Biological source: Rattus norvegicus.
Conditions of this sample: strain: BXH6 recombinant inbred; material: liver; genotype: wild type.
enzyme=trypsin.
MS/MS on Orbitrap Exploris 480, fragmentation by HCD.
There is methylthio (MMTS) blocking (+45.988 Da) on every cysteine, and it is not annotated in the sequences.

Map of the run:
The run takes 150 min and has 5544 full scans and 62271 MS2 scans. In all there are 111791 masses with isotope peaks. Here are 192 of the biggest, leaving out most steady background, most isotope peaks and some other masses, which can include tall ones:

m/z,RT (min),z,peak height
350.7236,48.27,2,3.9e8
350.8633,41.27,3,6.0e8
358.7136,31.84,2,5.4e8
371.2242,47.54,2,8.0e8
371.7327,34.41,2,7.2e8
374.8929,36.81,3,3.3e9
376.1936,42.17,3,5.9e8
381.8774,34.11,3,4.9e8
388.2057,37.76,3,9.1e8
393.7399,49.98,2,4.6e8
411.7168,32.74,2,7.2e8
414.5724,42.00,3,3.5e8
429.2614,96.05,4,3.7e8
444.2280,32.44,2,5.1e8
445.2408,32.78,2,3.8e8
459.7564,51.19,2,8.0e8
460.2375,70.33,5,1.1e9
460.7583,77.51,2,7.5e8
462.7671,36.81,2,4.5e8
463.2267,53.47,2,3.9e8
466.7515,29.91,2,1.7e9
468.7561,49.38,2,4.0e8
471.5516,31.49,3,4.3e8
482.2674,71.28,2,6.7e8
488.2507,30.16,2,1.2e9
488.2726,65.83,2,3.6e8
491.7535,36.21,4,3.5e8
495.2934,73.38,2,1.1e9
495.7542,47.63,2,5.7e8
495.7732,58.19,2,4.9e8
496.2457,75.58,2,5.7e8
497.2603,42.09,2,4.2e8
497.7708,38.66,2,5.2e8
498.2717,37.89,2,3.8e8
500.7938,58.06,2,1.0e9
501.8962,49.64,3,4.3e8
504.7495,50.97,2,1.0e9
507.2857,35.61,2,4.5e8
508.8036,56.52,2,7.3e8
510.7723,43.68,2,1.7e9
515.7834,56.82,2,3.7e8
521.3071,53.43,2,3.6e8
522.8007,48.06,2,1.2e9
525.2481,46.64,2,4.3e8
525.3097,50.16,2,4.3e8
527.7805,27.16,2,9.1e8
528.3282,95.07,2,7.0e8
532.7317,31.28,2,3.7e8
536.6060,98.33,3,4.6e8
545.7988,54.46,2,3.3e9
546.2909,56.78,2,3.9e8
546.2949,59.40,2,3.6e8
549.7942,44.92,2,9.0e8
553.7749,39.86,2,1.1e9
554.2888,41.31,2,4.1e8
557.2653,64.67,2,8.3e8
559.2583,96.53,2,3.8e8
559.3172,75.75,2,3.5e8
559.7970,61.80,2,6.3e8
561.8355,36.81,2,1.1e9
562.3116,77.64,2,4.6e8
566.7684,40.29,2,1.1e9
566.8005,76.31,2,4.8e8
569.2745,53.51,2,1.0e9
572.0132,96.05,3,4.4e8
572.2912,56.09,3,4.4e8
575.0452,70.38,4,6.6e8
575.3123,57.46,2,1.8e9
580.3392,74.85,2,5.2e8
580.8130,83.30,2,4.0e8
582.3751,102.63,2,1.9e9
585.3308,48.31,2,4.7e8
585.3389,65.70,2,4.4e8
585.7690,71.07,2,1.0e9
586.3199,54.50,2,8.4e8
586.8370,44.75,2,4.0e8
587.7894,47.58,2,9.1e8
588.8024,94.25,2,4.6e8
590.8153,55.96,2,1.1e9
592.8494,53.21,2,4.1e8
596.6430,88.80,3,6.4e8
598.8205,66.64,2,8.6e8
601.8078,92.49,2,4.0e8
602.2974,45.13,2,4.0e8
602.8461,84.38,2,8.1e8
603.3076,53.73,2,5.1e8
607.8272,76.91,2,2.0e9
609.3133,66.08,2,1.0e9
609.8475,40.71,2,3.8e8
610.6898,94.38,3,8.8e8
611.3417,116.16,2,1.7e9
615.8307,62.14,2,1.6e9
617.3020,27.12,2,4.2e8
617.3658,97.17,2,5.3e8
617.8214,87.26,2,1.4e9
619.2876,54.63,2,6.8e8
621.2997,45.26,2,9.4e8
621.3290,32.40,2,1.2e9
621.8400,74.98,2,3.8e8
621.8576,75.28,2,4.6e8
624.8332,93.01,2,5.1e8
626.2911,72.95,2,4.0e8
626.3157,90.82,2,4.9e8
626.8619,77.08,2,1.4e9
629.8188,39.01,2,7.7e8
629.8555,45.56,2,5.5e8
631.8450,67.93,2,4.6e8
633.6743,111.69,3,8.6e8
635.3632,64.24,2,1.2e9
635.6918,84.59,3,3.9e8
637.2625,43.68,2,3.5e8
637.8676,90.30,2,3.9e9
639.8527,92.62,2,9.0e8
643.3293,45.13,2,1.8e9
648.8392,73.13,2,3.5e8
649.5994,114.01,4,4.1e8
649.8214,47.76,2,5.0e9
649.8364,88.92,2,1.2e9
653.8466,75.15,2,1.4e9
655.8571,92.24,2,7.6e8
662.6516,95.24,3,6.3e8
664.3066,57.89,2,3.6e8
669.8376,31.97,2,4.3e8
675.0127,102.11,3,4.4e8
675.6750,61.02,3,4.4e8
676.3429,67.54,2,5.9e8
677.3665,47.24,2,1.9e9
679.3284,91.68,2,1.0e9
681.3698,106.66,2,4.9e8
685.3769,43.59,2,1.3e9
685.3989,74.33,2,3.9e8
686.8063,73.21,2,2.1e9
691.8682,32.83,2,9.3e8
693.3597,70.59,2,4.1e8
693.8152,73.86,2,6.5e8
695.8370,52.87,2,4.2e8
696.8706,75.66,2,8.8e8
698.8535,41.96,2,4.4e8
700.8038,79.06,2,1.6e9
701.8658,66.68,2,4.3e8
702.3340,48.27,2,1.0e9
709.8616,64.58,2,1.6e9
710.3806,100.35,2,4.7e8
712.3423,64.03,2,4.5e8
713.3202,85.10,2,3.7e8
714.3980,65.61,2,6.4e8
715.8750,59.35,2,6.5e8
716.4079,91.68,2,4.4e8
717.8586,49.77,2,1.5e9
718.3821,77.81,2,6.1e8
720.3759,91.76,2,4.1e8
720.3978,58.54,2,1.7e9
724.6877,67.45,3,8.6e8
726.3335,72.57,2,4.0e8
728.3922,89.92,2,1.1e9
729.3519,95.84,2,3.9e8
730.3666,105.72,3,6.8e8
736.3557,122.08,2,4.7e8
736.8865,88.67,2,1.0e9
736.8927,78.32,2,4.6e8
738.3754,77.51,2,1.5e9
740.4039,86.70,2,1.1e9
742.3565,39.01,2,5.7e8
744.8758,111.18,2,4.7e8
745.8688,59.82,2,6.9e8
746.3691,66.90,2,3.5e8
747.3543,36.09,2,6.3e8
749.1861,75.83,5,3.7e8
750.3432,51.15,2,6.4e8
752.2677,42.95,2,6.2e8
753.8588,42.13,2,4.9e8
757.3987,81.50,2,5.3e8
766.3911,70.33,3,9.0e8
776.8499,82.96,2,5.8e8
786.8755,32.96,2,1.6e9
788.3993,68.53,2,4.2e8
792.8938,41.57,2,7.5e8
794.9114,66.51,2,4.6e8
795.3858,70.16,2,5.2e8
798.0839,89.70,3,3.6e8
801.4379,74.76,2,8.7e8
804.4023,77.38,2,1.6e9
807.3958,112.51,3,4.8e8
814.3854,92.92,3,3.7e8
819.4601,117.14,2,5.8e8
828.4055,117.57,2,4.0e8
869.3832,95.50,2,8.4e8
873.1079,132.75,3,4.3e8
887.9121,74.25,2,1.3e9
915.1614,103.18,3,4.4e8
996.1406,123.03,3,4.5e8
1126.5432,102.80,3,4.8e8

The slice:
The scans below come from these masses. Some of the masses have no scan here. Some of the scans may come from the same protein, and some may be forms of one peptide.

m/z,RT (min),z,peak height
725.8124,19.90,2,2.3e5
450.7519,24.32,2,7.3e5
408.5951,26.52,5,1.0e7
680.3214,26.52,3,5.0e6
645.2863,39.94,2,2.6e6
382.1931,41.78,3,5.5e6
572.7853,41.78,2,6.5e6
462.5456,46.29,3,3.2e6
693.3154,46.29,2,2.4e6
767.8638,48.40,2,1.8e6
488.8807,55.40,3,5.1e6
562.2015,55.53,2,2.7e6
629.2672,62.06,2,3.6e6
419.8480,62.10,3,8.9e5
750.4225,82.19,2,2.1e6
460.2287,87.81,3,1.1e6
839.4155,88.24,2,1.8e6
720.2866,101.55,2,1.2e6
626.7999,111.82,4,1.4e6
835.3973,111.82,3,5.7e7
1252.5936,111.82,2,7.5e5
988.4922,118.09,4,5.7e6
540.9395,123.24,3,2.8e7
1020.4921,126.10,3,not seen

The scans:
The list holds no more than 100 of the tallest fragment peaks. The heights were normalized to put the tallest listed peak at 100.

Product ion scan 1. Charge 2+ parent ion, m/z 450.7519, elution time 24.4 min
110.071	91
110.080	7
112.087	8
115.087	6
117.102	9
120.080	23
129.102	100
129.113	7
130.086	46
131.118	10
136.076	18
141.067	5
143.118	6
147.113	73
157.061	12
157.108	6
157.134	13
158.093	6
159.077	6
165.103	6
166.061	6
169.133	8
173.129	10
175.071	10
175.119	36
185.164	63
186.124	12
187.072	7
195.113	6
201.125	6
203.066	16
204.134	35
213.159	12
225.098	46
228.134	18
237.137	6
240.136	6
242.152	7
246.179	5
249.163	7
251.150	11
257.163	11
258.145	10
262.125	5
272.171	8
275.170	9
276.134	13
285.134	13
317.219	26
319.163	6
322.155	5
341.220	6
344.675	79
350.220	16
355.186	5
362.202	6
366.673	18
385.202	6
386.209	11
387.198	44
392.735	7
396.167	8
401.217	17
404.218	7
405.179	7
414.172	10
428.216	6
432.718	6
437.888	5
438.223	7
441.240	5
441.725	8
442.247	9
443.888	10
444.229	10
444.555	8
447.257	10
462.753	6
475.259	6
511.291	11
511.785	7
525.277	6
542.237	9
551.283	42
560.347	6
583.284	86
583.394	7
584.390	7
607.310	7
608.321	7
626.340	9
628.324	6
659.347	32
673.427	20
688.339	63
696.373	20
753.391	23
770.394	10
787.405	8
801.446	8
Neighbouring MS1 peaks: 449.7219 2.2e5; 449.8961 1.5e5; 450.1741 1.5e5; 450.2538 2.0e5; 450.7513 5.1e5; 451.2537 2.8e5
Rank 1: LVHFTQR - tentative
Source protein: Teneurin-2 (Tenm2, Q9R1K2), if the peptide is right
Fragment ions: Imm-H 110.071; Imm-F 120.080; y1-NH3 158.093; y1 175.119; a2 185.164; b2 213.159; b4-H2O^2+ 240.136; y5^2+ 344.675; b3 350.220; b6-NH3^2+ 355.186; y6-H2O^2+ 385.202; y3-H2O 386.209; y3-NH3 387.198; y3 404.218; y4 551.283; y5 688.339; y6-NH3 770.394; y6 787.405

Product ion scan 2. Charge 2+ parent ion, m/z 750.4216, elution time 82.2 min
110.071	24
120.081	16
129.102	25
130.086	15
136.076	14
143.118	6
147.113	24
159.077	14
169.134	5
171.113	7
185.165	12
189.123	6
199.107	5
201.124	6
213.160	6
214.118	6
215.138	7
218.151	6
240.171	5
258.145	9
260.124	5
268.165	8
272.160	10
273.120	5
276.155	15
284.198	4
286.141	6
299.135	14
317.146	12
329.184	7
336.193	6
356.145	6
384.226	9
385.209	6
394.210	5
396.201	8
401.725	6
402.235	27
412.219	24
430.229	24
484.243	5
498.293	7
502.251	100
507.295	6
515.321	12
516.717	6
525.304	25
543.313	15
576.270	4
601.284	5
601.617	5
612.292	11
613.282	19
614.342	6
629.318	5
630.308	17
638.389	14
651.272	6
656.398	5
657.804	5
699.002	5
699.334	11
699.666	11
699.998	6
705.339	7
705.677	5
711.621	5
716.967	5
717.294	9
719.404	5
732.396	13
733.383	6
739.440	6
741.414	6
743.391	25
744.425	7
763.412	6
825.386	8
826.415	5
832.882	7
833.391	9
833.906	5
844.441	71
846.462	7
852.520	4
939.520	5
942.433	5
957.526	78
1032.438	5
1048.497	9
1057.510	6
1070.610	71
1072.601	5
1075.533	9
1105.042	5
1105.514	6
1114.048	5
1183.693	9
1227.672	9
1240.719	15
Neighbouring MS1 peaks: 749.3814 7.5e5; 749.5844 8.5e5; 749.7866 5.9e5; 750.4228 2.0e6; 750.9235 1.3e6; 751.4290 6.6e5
Rank 1: TGTGLLLTLQPEEK - confident
Source protein: Glucosylceramidase (Gba1, B2RYC9)
Fragment ions: y1-H2O 129.102; y1-NH3 130.086; int GL-CO 143.118; y1 147.113; b2 159.077; int GL 171.113; int LT 215.138; y2-H2O 258.145; b3 260.124; int TGL 272.160; y2 276.155; int GLL 284.198; b4-H2O 299.135; b4 317.146; int GTGL 329.184; int PEE 356.145; a5 402.235; b5-H2O 412.219; b5 430.229; y4-H2O 484.243; y4 502.251; a6 515.321; b6-H2O 525.304; b6 543.313; y5-NH3 613.282; y5 630.308; b7-H2O 638.389; b7 656.398; b8-H2O 739.440; parent-H2O^2+ 741.414; y6 743.391; y7 844.441; b9-H2O 852.520; y8-H2O 939.520; y8 957.526; y9 1070.610; y10 1183.693; y11 1240.719

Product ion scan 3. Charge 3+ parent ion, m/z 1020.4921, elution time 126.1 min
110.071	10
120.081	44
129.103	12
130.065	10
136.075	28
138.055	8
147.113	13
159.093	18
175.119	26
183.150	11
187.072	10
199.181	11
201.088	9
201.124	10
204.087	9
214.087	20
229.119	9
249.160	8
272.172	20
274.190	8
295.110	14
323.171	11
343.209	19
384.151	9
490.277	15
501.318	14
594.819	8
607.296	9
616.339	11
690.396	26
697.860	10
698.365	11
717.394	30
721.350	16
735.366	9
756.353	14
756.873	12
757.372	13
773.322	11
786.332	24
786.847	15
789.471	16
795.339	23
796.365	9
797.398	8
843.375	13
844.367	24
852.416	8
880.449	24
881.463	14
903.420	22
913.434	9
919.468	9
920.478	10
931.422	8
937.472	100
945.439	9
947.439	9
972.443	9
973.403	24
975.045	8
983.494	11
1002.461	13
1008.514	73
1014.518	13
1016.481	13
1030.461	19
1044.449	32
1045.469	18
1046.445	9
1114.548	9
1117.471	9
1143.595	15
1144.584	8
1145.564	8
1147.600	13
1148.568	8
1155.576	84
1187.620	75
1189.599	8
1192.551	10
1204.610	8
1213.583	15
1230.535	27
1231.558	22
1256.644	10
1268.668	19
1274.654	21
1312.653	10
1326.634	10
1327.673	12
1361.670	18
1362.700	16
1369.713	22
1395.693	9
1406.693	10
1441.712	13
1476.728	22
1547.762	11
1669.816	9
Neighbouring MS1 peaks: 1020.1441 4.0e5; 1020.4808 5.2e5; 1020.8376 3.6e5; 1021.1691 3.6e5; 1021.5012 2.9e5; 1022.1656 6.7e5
Rank 1: FM[Oxidation]PGAHVFPGGVLDAADSSPDWVSLFAPR - confident
Source protein: Acyl-coenzyme A diphosphatase NUDT19 (Nudt19, Q6AYD9)
Fragment ions: Imm-H 110.071; Imm-F 120.081; Imm-W 159.093; y1 175.119; y2 272.172; b2 295.110; y3 343.209; y4 490.277; b12^2+ 607.296; y6 690.396; b14^2+ 721.350; b7 756.353; b15^2+ 756.873; b15^2+ M+1 757.372; y7 789.471; b8 903.420; y10 1187.620; b12 1213.583; y11-H2O 1256.644; y11 1274.654; y12 1361.670; b14 1441.712; y13 1476.728; y14 1547.762

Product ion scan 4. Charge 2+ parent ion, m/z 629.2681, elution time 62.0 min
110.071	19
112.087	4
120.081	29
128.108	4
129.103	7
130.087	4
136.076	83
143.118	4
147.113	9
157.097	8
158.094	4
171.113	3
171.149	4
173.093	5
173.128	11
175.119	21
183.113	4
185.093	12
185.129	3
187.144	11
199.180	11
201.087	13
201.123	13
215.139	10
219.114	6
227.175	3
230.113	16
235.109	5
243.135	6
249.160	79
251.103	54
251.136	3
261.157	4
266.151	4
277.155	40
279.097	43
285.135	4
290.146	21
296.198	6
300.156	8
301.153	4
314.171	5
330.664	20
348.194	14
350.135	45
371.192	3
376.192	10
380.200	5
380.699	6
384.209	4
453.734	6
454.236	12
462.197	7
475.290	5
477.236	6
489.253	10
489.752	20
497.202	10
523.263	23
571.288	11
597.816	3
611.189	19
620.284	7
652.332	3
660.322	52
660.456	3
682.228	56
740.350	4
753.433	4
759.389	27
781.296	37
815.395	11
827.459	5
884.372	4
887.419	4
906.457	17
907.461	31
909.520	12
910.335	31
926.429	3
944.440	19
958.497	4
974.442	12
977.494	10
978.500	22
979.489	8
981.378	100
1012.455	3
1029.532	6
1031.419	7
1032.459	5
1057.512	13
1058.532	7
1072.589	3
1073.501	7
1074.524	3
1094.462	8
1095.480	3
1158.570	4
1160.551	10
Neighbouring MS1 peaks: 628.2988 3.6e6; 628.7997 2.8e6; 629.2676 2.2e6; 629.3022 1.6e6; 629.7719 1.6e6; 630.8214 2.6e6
Rank 1: YLAEVACGDDR - confident
Source protein: 14-3-3 protein theta (Ywhaq, P68255)
Fragment ions: Imm-R-NH3 112.087; Imm-Y 136.076; y1-NH3 158.094; y1 175.119; a2 249.160; b2 277.155; y2 290.146; int AEV 300.156; int LAE 314.171; b3 348.194; int AEVA 371.192; y4 462.197; b4 477.236; y5 611.189; y6 682.228; y7 781.296; y8 910.335; y9 981.378; y10 1094.462
Probable second peptide in the scan: DYAFVHFSNR/2 at m/z 628.30, with b2 279.097; b3 350.135; y3 376.192; b4 497.202; y4 523.263; y5 660.322; y6 759.389; y7 906.457; y8 977.494

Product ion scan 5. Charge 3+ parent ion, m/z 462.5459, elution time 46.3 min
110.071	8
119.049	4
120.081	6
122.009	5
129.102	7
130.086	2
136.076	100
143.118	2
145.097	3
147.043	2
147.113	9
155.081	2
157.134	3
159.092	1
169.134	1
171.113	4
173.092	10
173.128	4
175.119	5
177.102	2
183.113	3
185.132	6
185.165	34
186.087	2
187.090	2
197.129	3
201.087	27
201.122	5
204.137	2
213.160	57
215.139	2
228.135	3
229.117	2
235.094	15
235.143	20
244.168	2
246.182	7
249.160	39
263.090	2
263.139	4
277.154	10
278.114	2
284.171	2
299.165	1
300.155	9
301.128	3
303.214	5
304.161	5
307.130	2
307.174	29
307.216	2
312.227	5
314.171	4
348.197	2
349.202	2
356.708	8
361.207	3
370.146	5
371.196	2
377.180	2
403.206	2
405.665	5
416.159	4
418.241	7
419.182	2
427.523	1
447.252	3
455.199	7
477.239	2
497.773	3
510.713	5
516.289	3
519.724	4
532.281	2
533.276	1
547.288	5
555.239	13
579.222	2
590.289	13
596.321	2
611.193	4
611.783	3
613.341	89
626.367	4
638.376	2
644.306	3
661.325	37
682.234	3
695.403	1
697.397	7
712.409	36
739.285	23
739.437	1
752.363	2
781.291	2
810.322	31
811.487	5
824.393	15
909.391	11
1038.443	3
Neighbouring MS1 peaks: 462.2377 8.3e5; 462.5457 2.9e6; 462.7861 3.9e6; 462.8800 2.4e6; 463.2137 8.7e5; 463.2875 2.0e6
Compared with scan 4, this peptide measures about 128.09 Da heavier. The peaks in common include scan 4's b2, b3 and b4. Shifted by that mass: that scan's y1 to 303.214 (y2 here), y2 to 418.241 (y3 here), y4 to 590.289 (y5 here), y5 to 739.285 (y6 here), y6 to 810.322 (y7 here).
Rank 1: YLAEVACGDDRK - confident
Source protein: 14-3-3 protein theta (Ywhaq, P68255)
Fragment ions: y1-H2O 129.102; y1-NH3 130.086; Imm-Y 136.076; y1 147.113; a2 249.160; b2 277.154; int AEV 300.155; y2 303.214; int LAE 314.171; b3 348.197; y6^2+ 370.146; y7^2+ 405.665; y3 418.241; y8^2+ 455.199; b4 477.239; y9-H2O^2+ 510.713; y9^2+ 519.724; y10^2+ 555.239; y5 590.289; y11^2+ 611.783; y6 739.285; y7 810.322; y8 909.391; y9 1038.443

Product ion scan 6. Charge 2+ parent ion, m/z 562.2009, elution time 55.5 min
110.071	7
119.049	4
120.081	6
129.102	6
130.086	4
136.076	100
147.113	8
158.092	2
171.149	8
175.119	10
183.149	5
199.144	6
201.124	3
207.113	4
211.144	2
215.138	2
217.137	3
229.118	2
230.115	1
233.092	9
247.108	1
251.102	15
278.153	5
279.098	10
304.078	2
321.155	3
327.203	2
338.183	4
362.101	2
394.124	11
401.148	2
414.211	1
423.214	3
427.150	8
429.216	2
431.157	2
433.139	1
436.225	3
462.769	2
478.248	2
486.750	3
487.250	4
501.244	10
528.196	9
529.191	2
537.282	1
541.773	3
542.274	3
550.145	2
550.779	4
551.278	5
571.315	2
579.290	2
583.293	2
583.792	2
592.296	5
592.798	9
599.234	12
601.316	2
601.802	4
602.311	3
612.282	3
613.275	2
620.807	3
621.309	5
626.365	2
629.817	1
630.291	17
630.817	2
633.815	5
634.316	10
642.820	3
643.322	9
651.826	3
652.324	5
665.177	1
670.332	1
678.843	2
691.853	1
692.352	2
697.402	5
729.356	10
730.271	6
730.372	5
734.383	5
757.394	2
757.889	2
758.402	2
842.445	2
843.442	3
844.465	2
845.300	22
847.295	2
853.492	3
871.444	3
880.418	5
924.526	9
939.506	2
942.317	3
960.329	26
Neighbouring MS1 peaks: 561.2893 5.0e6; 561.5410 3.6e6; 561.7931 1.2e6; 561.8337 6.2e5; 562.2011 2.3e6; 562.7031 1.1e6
Rank 1: YDDMATCMK - confident
Source protein: 14-3-3 protein theta (Ywhaq, P68255)
Fragment ions: y1-H2O 129.102; y1-NH3 130.086; Imm-Y 136.076; y1 147.113; a2 251.102; y2 278.153; b2 279.098; int DDM 362.101; b3 394.124; y3 427.150; int DDMA 433.139; y4 528.196; y5 599.234; y6 730.271; y7 845.300; y8-H2O 942.317; y8 960.329

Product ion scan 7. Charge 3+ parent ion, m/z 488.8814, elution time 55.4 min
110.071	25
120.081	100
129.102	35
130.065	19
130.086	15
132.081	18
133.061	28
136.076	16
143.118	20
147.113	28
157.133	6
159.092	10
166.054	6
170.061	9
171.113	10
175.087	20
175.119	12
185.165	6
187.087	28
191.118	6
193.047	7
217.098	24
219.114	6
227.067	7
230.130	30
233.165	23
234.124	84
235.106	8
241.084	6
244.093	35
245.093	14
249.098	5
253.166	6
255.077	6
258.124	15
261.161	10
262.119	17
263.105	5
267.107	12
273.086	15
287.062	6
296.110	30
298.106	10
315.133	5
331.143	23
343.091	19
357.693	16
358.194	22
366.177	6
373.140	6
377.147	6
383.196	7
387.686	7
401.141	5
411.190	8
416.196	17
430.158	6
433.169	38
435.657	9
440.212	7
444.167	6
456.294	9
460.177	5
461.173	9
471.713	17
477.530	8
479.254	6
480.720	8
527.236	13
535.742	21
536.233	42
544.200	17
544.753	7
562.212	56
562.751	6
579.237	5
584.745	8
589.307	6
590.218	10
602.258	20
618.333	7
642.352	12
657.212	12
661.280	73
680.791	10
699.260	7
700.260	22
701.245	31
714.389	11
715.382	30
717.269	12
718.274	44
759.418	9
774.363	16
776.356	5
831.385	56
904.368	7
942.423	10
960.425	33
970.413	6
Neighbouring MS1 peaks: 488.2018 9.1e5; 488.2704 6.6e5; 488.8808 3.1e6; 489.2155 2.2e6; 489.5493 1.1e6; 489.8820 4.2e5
Rank 1: NFDQEGLVEHCK - confident
Source protein: E3 ubiquitin-protein ligase RNF114 (Rnf114, Q6J2U6)
Fragment ions: Imm-H 110.071; Imm-F 120.081; y1-H2O 129.102; y1-NH3 130.086; int GL-CO 143.118; y1 147.113; int GL 171.113; a2 234.124; int FD-CO 235.106; int DQ 244.093; b2-NH3 245.093; int EH-H2O 249.098; b2 262.119; int FD 263.105; int EH 267.107; int HC 287.062; y2 296.110; int QEG 315.133; y5^2+ 331.143; int VEH 366.177; b3 377.147; y6^2+ 387.686; y7^2+ 416.196; int DQEG 430.158; y3 433.169; y8-H2O^2+ 471.713; y8^2+ 480.720; y9-H2O^2+ 535.742; y9-NH3^2+ 536.233; y4-H2O 544.200; y9^2+ 544.753; y4 562.212; y10^2+ 602.258; y5 661.280; y6 774.363; y7 831.385; y8-H2O 942.423; y8 960.425

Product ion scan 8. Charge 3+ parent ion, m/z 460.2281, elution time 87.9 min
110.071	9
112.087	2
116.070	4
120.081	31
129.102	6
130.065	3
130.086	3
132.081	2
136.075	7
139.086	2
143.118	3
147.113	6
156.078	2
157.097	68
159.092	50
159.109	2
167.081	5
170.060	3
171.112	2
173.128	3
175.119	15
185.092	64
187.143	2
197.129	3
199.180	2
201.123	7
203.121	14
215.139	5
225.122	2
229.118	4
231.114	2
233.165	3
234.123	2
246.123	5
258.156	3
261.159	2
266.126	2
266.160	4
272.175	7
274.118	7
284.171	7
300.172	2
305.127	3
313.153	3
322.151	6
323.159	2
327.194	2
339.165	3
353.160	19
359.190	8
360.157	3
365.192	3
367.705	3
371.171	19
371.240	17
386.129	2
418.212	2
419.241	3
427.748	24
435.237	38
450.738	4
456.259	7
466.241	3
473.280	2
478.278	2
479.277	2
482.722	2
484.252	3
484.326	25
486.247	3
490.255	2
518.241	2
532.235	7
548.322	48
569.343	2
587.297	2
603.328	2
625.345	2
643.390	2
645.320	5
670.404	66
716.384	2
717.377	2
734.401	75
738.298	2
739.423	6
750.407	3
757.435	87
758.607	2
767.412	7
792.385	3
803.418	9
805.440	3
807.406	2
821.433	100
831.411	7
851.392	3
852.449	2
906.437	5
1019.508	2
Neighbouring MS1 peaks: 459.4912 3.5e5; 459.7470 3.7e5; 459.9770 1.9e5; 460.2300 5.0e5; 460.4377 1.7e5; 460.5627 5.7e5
Rank 1: MVEINFLCVHK - fairly confident
Source protein: Glycylpeptide N-tetradecanoyltransferase 1 (Nmt1, Q8K1Q0)
Fragment ions: Imm-H 110.071; Imm-F 120.081; y1-H2O 129.102; y1-NH3 130.086; y1 147.113; a2 203.121; b2 231.114; y2-H2O 266.160; y2 284.171; y5^2+ 323.159; b3 360.157; y4 532.235; b5 587.297; y5 645.320; y6 792.385; y7 906.437; y8 1019.508

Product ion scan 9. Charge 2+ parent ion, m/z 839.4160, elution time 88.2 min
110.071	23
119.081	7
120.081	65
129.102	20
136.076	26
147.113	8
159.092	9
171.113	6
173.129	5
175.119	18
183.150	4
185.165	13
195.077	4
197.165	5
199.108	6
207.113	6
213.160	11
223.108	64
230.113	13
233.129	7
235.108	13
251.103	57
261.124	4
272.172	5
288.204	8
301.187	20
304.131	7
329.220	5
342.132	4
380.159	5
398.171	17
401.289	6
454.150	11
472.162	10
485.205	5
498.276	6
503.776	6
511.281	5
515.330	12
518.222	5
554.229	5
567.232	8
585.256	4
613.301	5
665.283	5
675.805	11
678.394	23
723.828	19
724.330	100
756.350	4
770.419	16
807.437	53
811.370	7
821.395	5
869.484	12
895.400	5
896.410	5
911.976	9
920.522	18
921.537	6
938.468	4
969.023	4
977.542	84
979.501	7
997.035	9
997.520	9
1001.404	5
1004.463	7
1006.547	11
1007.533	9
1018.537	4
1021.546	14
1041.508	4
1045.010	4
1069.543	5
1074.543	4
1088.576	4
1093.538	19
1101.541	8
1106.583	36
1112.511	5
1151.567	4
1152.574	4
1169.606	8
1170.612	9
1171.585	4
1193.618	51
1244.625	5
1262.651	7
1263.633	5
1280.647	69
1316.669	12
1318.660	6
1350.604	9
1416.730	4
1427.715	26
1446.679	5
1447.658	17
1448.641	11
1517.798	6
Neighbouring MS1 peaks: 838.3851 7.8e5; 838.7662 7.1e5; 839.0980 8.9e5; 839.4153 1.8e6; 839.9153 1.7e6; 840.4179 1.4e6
Rank 1: SYFSSEGIEYNIIR - confident
Source protein: Glucosylceramidase (Gba1, B2RYC9)
Fragment ions: Imm-F 120.081; Imm-Y 136.076; int GI 171.113; y1 175.119; int FS-CO 207.113; a2 223.108; int FS 235.108; b2 251.103; y2 288.204; b3-H2O 380.159; b3 398.171; y3 401.289; b4 485.205; y4 515.330; b5-H2O 554.229; y5 678.394; y6 807.437; y7 920.522; y8 977.542; y9-H2O 1088.576; y9 1106.583; y10 1193.618; y11-NH3 1263.633; y11 1280.647; y12 1427.715

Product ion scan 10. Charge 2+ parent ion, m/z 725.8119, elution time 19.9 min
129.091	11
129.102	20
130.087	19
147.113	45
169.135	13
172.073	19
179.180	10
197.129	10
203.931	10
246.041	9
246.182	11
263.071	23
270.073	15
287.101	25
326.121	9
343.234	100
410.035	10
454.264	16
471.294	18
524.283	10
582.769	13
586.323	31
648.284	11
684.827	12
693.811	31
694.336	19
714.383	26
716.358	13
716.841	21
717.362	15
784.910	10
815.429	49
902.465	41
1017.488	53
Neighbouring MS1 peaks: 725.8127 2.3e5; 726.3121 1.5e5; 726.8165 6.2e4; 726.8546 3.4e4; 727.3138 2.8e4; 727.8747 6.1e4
Rank 1: GNDM[Oxidation]DSTQDQPVK - confident
Source protein: Glycylpeptide N-tetradecanoyltransferase 1 (Nmt1, Q8K1Q0)
Fragment ions: y1-H2O 129.102; y1-NH3 130.087; y1 147.113; int PV-CO 169.135; b2 172.073; int PV 197.129; y2 246.182; int DM[Oxidation] 263.071; b3-NH3 270.073; b3 287.101; y3 343.234; y4-NH3 454.264; y4 471.294; y10^2+ 582.769; y5 586.323; parent-CH4SO^2+ 693.811; y6 714.383; y7 815.429; y8 902.465; y9 1017.488

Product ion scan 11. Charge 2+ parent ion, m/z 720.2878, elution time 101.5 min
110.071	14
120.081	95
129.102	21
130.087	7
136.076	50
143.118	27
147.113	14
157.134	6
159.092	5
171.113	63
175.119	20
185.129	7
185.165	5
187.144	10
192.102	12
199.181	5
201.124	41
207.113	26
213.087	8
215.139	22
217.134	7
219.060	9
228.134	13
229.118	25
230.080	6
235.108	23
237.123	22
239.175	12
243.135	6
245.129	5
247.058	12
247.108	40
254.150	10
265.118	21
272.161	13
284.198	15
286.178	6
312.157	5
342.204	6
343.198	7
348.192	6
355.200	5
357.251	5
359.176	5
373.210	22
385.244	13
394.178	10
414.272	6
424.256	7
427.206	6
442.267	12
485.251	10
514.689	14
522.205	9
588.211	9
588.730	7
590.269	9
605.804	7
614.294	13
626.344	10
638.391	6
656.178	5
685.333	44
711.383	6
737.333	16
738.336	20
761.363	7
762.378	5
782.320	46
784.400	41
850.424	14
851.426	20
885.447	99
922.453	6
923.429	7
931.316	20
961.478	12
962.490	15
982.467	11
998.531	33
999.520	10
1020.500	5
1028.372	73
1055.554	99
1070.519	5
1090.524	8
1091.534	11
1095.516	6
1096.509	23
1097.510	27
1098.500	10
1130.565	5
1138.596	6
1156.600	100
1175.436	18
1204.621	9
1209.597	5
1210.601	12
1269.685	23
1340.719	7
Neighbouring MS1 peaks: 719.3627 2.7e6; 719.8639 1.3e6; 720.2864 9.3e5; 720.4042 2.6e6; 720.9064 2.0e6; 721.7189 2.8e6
Rank 1: YTFPCPYCPEK - fairly confident
Source protein: E3 ubiquitin-protein ligase RNF114 (Rnf114, Q6J2U6)
Fragment ions: Imm-F 120.081; y1-H2O 129.102; y1-NH3 130.087; Imm-Y 136.076; y1 147.113; a2 237.123; b2-H2O 247.108; b2 265.118; y3-H2O 355.200; y3 373.210; b3-H2O 394.178; y8^2+ 514.689; y4 522.205; y6 782.320; y7 931.316; y8 1028.372; y9 1175.436
Probable second peptide in the scan: VALTGLTVAEYFR/2 at m/z 720.40, with b2 171.113; y1 175.119; b3 284.198; b4 385.244; b5 442.267; y3 485.251; y4 614.294; y5 685.333; y6 784.400; y7 885.447; y8 998.531; y9 1055.554; y10 1156.600; y11 1269.685; y12 1340.719

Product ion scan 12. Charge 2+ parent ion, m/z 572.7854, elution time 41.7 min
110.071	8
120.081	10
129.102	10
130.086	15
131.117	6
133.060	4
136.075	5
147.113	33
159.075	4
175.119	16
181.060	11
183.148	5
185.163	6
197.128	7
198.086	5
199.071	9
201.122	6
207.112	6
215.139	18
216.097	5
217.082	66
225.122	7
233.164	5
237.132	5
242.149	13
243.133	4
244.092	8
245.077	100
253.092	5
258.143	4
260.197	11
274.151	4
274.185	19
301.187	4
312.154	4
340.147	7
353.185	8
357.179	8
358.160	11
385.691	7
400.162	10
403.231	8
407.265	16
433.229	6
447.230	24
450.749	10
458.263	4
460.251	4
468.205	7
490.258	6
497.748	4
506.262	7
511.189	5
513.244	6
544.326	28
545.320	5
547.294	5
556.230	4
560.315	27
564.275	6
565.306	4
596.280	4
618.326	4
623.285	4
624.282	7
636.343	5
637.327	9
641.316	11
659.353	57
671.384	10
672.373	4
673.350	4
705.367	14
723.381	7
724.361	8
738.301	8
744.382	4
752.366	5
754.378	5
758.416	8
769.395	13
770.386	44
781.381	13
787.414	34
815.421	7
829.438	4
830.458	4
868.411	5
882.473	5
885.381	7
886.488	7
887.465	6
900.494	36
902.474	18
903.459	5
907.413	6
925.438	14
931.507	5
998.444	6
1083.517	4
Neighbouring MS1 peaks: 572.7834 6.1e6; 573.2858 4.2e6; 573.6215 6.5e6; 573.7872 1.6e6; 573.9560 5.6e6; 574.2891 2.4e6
Rank 1: VEEQDHFLK - confident
Source protein: mRNA export factor GLE1 (Gle1l1, F1M6G0)
Fragment ions: Imm-H 110.071; Imm-F 120.081; y1-H2O 129.102; y1-NH3 130.086; y1 147.113; a2 201.122; y2 260.197; b3-H2O 340.147; b3 358.160; y6-NH3^2+ 385.691; int DHF 400.162; y3 407.265; b4-H2O 468.205; int DHFL 513.244; y4 544.326; parent-NH3^2+ 564.275; y5 659.353; b6 738.301; y6-H2O 769.395; y6-NH3 770.386; y6 787.414; b7 885.381; b8 998.444
Probable second peptide in the scan: HVLQSASAGSGSFTDVR/3 at m/z 573.62, with y1 175.119; y2 274.185; b5 565.306; b6 636.343; y5 637.327; b7 723.381; y6 724.361; y7 781.381; y8 868.411; y9 925.438

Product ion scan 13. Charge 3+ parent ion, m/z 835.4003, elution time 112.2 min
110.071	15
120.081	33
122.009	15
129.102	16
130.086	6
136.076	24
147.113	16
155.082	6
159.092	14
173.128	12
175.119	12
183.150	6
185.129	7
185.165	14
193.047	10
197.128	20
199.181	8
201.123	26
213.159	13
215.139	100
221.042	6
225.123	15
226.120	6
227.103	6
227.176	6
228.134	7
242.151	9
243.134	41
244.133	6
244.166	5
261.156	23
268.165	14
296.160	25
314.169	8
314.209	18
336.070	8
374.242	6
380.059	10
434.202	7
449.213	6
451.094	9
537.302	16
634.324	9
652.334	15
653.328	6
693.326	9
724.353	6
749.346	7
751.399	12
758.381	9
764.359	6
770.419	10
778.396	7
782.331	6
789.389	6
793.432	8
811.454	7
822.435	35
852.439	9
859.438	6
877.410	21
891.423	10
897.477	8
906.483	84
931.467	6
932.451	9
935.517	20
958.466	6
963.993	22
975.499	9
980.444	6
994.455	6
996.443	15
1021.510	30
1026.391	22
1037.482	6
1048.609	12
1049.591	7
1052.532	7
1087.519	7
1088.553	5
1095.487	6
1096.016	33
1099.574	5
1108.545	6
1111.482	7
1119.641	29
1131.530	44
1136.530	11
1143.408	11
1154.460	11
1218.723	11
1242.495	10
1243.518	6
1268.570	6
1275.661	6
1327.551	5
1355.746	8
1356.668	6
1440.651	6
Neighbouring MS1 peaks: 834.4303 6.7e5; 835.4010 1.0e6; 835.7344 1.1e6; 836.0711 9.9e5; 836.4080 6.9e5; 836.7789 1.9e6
Rank 1: ELACDDPETEHVALIAVDYLNK - confident
Source protein: Alpha-2-HS-glycoprotein (Ahsg, P24090)
Fragment ions: Imm-H 110.071; y1-H2O 129.102; y1-NH3 130.086; Imm-Y 136.076; y1 147.113; int LA 185.129; int AC-CO 193.047; int LI-CO 199.181; a2 215.139; int AC 221.042; b2-H2O 225.123; int PE 227.103; int LI 227.176; int LN 228.134; b2 243.134; y2-NH3 244.133; y2 261.156; b3-H2O 296.160; b3 314.169; int ACD 336.070; y3 374.242; int CDD 380.059; int ACDD 451.094; y4 537.302; y5-H2O 634.324; y5 652.334; y6 751.399; y14^2+ 793.432; y7 822.435; y16-H2O^2+ 897.477; y16^2+ 906.483; y8 935.517; y17^2+ 963.993; y18^2+ 1021.510; y9 1048.609; y19^2+ 1096.016; y10 1119.641; y20^2+ 1131.530; y11 1218.723

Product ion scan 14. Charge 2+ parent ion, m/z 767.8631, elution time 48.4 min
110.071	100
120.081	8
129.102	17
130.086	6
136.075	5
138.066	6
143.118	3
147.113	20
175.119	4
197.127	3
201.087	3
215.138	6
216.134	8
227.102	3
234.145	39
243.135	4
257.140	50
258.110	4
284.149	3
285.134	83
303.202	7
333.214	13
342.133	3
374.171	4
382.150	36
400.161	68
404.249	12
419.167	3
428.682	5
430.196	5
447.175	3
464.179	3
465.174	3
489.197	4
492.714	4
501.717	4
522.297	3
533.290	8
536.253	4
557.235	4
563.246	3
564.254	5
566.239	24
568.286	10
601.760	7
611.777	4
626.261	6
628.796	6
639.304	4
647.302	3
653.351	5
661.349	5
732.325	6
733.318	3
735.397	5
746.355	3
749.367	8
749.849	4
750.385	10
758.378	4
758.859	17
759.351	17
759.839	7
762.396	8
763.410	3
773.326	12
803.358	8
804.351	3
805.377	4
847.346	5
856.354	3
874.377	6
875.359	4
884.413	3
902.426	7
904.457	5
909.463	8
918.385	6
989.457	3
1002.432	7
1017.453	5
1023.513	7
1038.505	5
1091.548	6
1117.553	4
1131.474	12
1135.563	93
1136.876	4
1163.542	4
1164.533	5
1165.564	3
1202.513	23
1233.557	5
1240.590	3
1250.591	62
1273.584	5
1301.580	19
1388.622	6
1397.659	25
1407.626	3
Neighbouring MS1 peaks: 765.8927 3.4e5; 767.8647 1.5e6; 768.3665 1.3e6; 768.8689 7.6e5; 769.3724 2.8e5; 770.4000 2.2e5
Rank 1: HFDPEFTQEAVSK - confident
Source protein: Serine/threonine-protein kinase Sgk2 (Sgk2, Q8R4U9)
Fragment ions: Imm-H 110.071; Imm-F 120.081; y1-H2O 129.102; y1-NH3 130.086; y1 147.113; int EA 201.087; y2-H2O 216.134; int PE 227.102; y2 234.145; a2 257.140; int QE 258.110; b2 285.134; y3 333.214; int PEF 374.171; b3-H2O 382.150; b3 400.161; y4 404.249; b7-H2O^2+ 428.682; int TQEA 430.196; int FDPE 489.197; b8-H2O^2+ 492.714; b8^2+ 501.717; y5 533.290; b9-H2O^2+ 557.235; b9^2+ 566.239; y10^2+ 568.286; b10^2+ 601.760; b5 626.261; y6 661.349; int PEFTQE 732.325; parent-H2O^2+ 758.859; parent-NH3^2+ 759.351; y7 762.396; b6 773.326; b7-H2O 856.354; b7 874.377; y8 909.463; b8 1002.432; y9 1038.505; y10-H2O 1117.553; b9 1131.474; y10 1135.563; b10 1202.513; y11-NH3 1233.557; y11 1250.591; a11 1273.584; b11 1301.580; b12 1388.622; y12 1397.659

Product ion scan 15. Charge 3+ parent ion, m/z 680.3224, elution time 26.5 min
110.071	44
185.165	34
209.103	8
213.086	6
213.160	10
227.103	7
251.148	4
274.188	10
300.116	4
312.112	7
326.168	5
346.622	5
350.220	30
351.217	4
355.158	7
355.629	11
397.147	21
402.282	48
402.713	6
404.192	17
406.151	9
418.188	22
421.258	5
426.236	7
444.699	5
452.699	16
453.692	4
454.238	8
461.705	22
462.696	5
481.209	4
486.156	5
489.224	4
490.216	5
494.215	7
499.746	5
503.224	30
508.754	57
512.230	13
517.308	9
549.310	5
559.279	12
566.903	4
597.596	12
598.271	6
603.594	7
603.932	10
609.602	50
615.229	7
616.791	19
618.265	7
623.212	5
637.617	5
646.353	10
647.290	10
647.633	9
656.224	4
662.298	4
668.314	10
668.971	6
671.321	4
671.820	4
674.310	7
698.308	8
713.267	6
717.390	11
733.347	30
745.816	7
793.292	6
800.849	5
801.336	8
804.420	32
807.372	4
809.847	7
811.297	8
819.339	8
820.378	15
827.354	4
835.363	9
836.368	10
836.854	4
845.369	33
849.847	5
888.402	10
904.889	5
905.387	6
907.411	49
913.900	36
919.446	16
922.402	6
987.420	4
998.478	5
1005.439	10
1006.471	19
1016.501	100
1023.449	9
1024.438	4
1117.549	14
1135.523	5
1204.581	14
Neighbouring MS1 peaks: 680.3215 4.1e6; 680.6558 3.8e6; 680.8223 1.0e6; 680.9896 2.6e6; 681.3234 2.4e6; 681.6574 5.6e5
Rank 1: VLHAQCHSTPDSAEDVRK - confident
Source protein: Alpha-2-HS-glycoprotein (Ahsg, P24090)
Fragment ions: Imm-H 110.071; a2 185.165; int HA 209.103; int PD 213.086; b2 213.160; int LH 251.148; int PDS 300.116; b3 350.220; y3 402.282; y7^2+ 402.713; b7^2+ 418.188; b4 421.258; b8-H2O^2+ 452.699; b8^2+ 461.705; int HAQC 486.156; y9-H2O^2+ 499.746; b9-H2O^2+ 503.224; y9^2+ 508.754; b9^2+ 512.230; y4 517.308; b5 549.310; y10^2+ 559.279; y16^3+ 609.602; int PDSAED 615.229; b11^2+ 618.265; y5 646.353; y12^2+ 671.321; y12^2+ M+1 671.820; parent-H2O^3+ 674.310; b6 698.308; y6 717.390; y13^2+ 745.816; y14-H2O^2+ 800.849; y14-NH3^2+ 801.336; y7 804.420; a7 807.372; y14^2+ 809.847; b15^2+ 819.339; b7 835.363; y15-H2O^2+ 836.368; y15-NH3^2+ 836.854; y15^2+ 845.369; y16-H2O^2+ 904.889; b8-NH3 905.387; y16^2+ 913.900; y8 919.446; b8 922.402; y9-H2O 998.478; b9-H2O 1005.439; y9 1016.501; b9 1023.449; y10 1117.549; y11 1204.581
Probable second peptide in the scan: AGPEVSSPGTSESR/2 at m/z 680.82, with b4 355.158; y7 733.347; y8 820.378; y9 907.411; y11 1135.523

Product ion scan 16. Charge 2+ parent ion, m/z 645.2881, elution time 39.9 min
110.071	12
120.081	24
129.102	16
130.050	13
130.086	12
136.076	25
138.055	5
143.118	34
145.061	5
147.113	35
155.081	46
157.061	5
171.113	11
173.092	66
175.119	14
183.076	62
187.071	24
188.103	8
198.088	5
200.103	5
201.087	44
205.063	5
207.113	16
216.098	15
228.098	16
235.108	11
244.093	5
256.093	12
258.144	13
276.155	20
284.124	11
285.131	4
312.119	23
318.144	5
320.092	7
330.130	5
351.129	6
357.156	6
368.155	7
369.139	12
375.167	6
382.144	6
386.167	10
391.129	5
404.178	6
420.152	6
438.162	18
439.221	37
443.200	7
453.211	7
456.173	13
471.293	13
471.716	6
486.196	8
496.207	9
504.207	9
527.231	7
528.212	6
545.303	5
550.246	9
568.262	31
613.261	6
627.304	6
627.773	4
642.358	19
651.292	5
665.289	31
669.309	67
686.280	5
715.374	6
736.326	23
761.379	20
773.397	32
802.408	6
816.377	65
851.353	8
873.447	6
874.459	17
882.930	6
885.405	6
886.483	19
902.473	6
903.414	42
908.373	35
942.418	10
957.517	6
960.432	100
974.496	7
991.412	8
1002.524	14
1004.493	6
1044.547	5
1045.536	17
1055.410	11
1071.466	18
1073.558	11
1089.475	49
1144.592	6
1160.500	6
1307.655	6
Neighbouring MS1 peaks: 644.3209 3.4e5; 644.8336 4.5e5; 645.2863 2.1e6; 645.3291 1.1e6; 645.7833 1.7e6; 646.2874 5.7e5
Rank 1: EAEGSFTEYEK - fairly confident
Source protein: Nuclear autoantigenic sperm protein (Nasp, Q66HD3)
Fragment ions: Imm-F 120.081; y1-H2O 129.102; y1-NH3 130.086; Imm-Y 136.076; int GS 145.061; y1 147.113; a2 173.092; b2-H2O 183.076; int EG 187.071; b2 201.087; int SF-CO 207.113; int SF 235.108; y2-H2O 258.144; y2 276.155; b3-H2O 312.119; b3 330.130; b4-H2O 369.139; y3 439.221; y7-H2O^2+ 443.200; b5-H2O 456.173; y8-H2O^2+ 471.716; y4-H2O 550.246; y4 568.262; y5 669.309; y6 816.377; y7-H2O 885.405; y7 903.414; y8-H2O 942.418; y8 960.432; y9-H2O 1071.466; y9 1089.475

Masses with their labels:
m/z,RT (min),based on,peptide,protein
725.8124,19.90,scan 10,GNDM[Oxidation]DSTQDQPVK,Nmt1
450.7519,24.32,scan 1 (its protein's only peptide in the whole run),LVHFTQR (only a guess),"Tenm2, if the peptide is right (rests on one peptide)"
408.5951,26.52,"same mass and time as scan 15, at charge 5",VLHAQCHSTPDSAEDVRK,Ahsg
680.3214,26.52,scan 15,VLHAQCHSTPDSAEDVRK,Ahsg
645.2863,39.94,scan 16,EAEGSFTEYEK,Nasp
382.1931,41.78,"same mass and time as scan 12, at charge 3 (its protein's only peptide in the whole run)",VEEQDHFLK,Gle1l1 (rests on one peptide)
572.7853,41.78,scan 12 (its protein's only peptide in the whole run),VEEQDHFLK,Gle1l1 (rests on one peptide)
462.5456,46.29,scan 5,YLAEVACGDDRK,Ywhaq
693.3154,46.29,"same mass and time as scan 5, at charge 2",YLAEVACGDDRK,Ywhaq
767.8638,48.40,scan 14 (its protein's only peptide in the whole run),HFDPEFTQEAVSK,Sgk2 (rests on one peptide)
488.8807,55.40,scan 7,NFDQEGLVEHCK,Rnf114
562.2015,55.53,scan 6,YDDMATCMK,Ywhaq
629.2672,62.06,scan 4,YLAEVACGDDR,Ywhaq
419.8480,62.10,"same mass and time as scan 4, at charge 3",YLAEVACGDDR,Ywhaq
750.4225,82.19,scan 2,TGTGLLLTLQPEEK,Gba1
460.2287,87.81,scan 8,MVEINFLCVHK,Nmt1
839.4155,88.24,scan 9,SYFSSEGIEYNIIR,Gba1
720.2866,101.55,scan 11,YTFPCPYCPEK,Rnf114
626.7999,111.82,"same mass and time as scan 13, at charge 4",ELACDDPETEHVALIAVDYLNK,Ahsg
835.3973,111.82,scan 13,ELACDDPETEHVALIAVDYLNK,Ahsg
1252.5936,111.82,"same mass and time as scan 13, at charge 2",ELACDDPETEHVALIAVDYLNK,Ahsg
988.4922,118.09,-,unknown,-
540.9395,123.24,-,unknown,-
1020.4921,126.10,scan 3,FM[Oxidation]PGAHVFPGGVLDAADSSPDWVSLFAPR,Nudt19

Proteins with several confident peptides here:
- Scans 2 and 9: 2 peptides of Glucosylceramidase (Gba1, B2RYC9). These scans cover residues 80-93 and 126-139 of its 515 residues.
- Scans 4, 5 and 6: 3 peptides of 14-3-3 protein theta (Ywhaq, P68255). These scans cover residues 19-27 and 128-139 of its 245 residues.
- Scans 7 and 11: 2 peptides of E3 ubiquitin-protein ligase RNF114 (Rnf114, Q6J2U6). These scans cover residues 140-162 of its 229 residues.
- Scans 8 and 10: 2 peptides of Glycylpeptide N-tetradecanoyltransferase 1 (Nmt1, Q8K1Q0). These scans cover residues 68-80 and 242-252 of its 496 residues.
- Scans 13 and 15: 2 peptides of Alpha-2-HS-glycoprotein (Ahsg, P24090). These scans cover residues 29-50 and 127-144 of its 352 residues.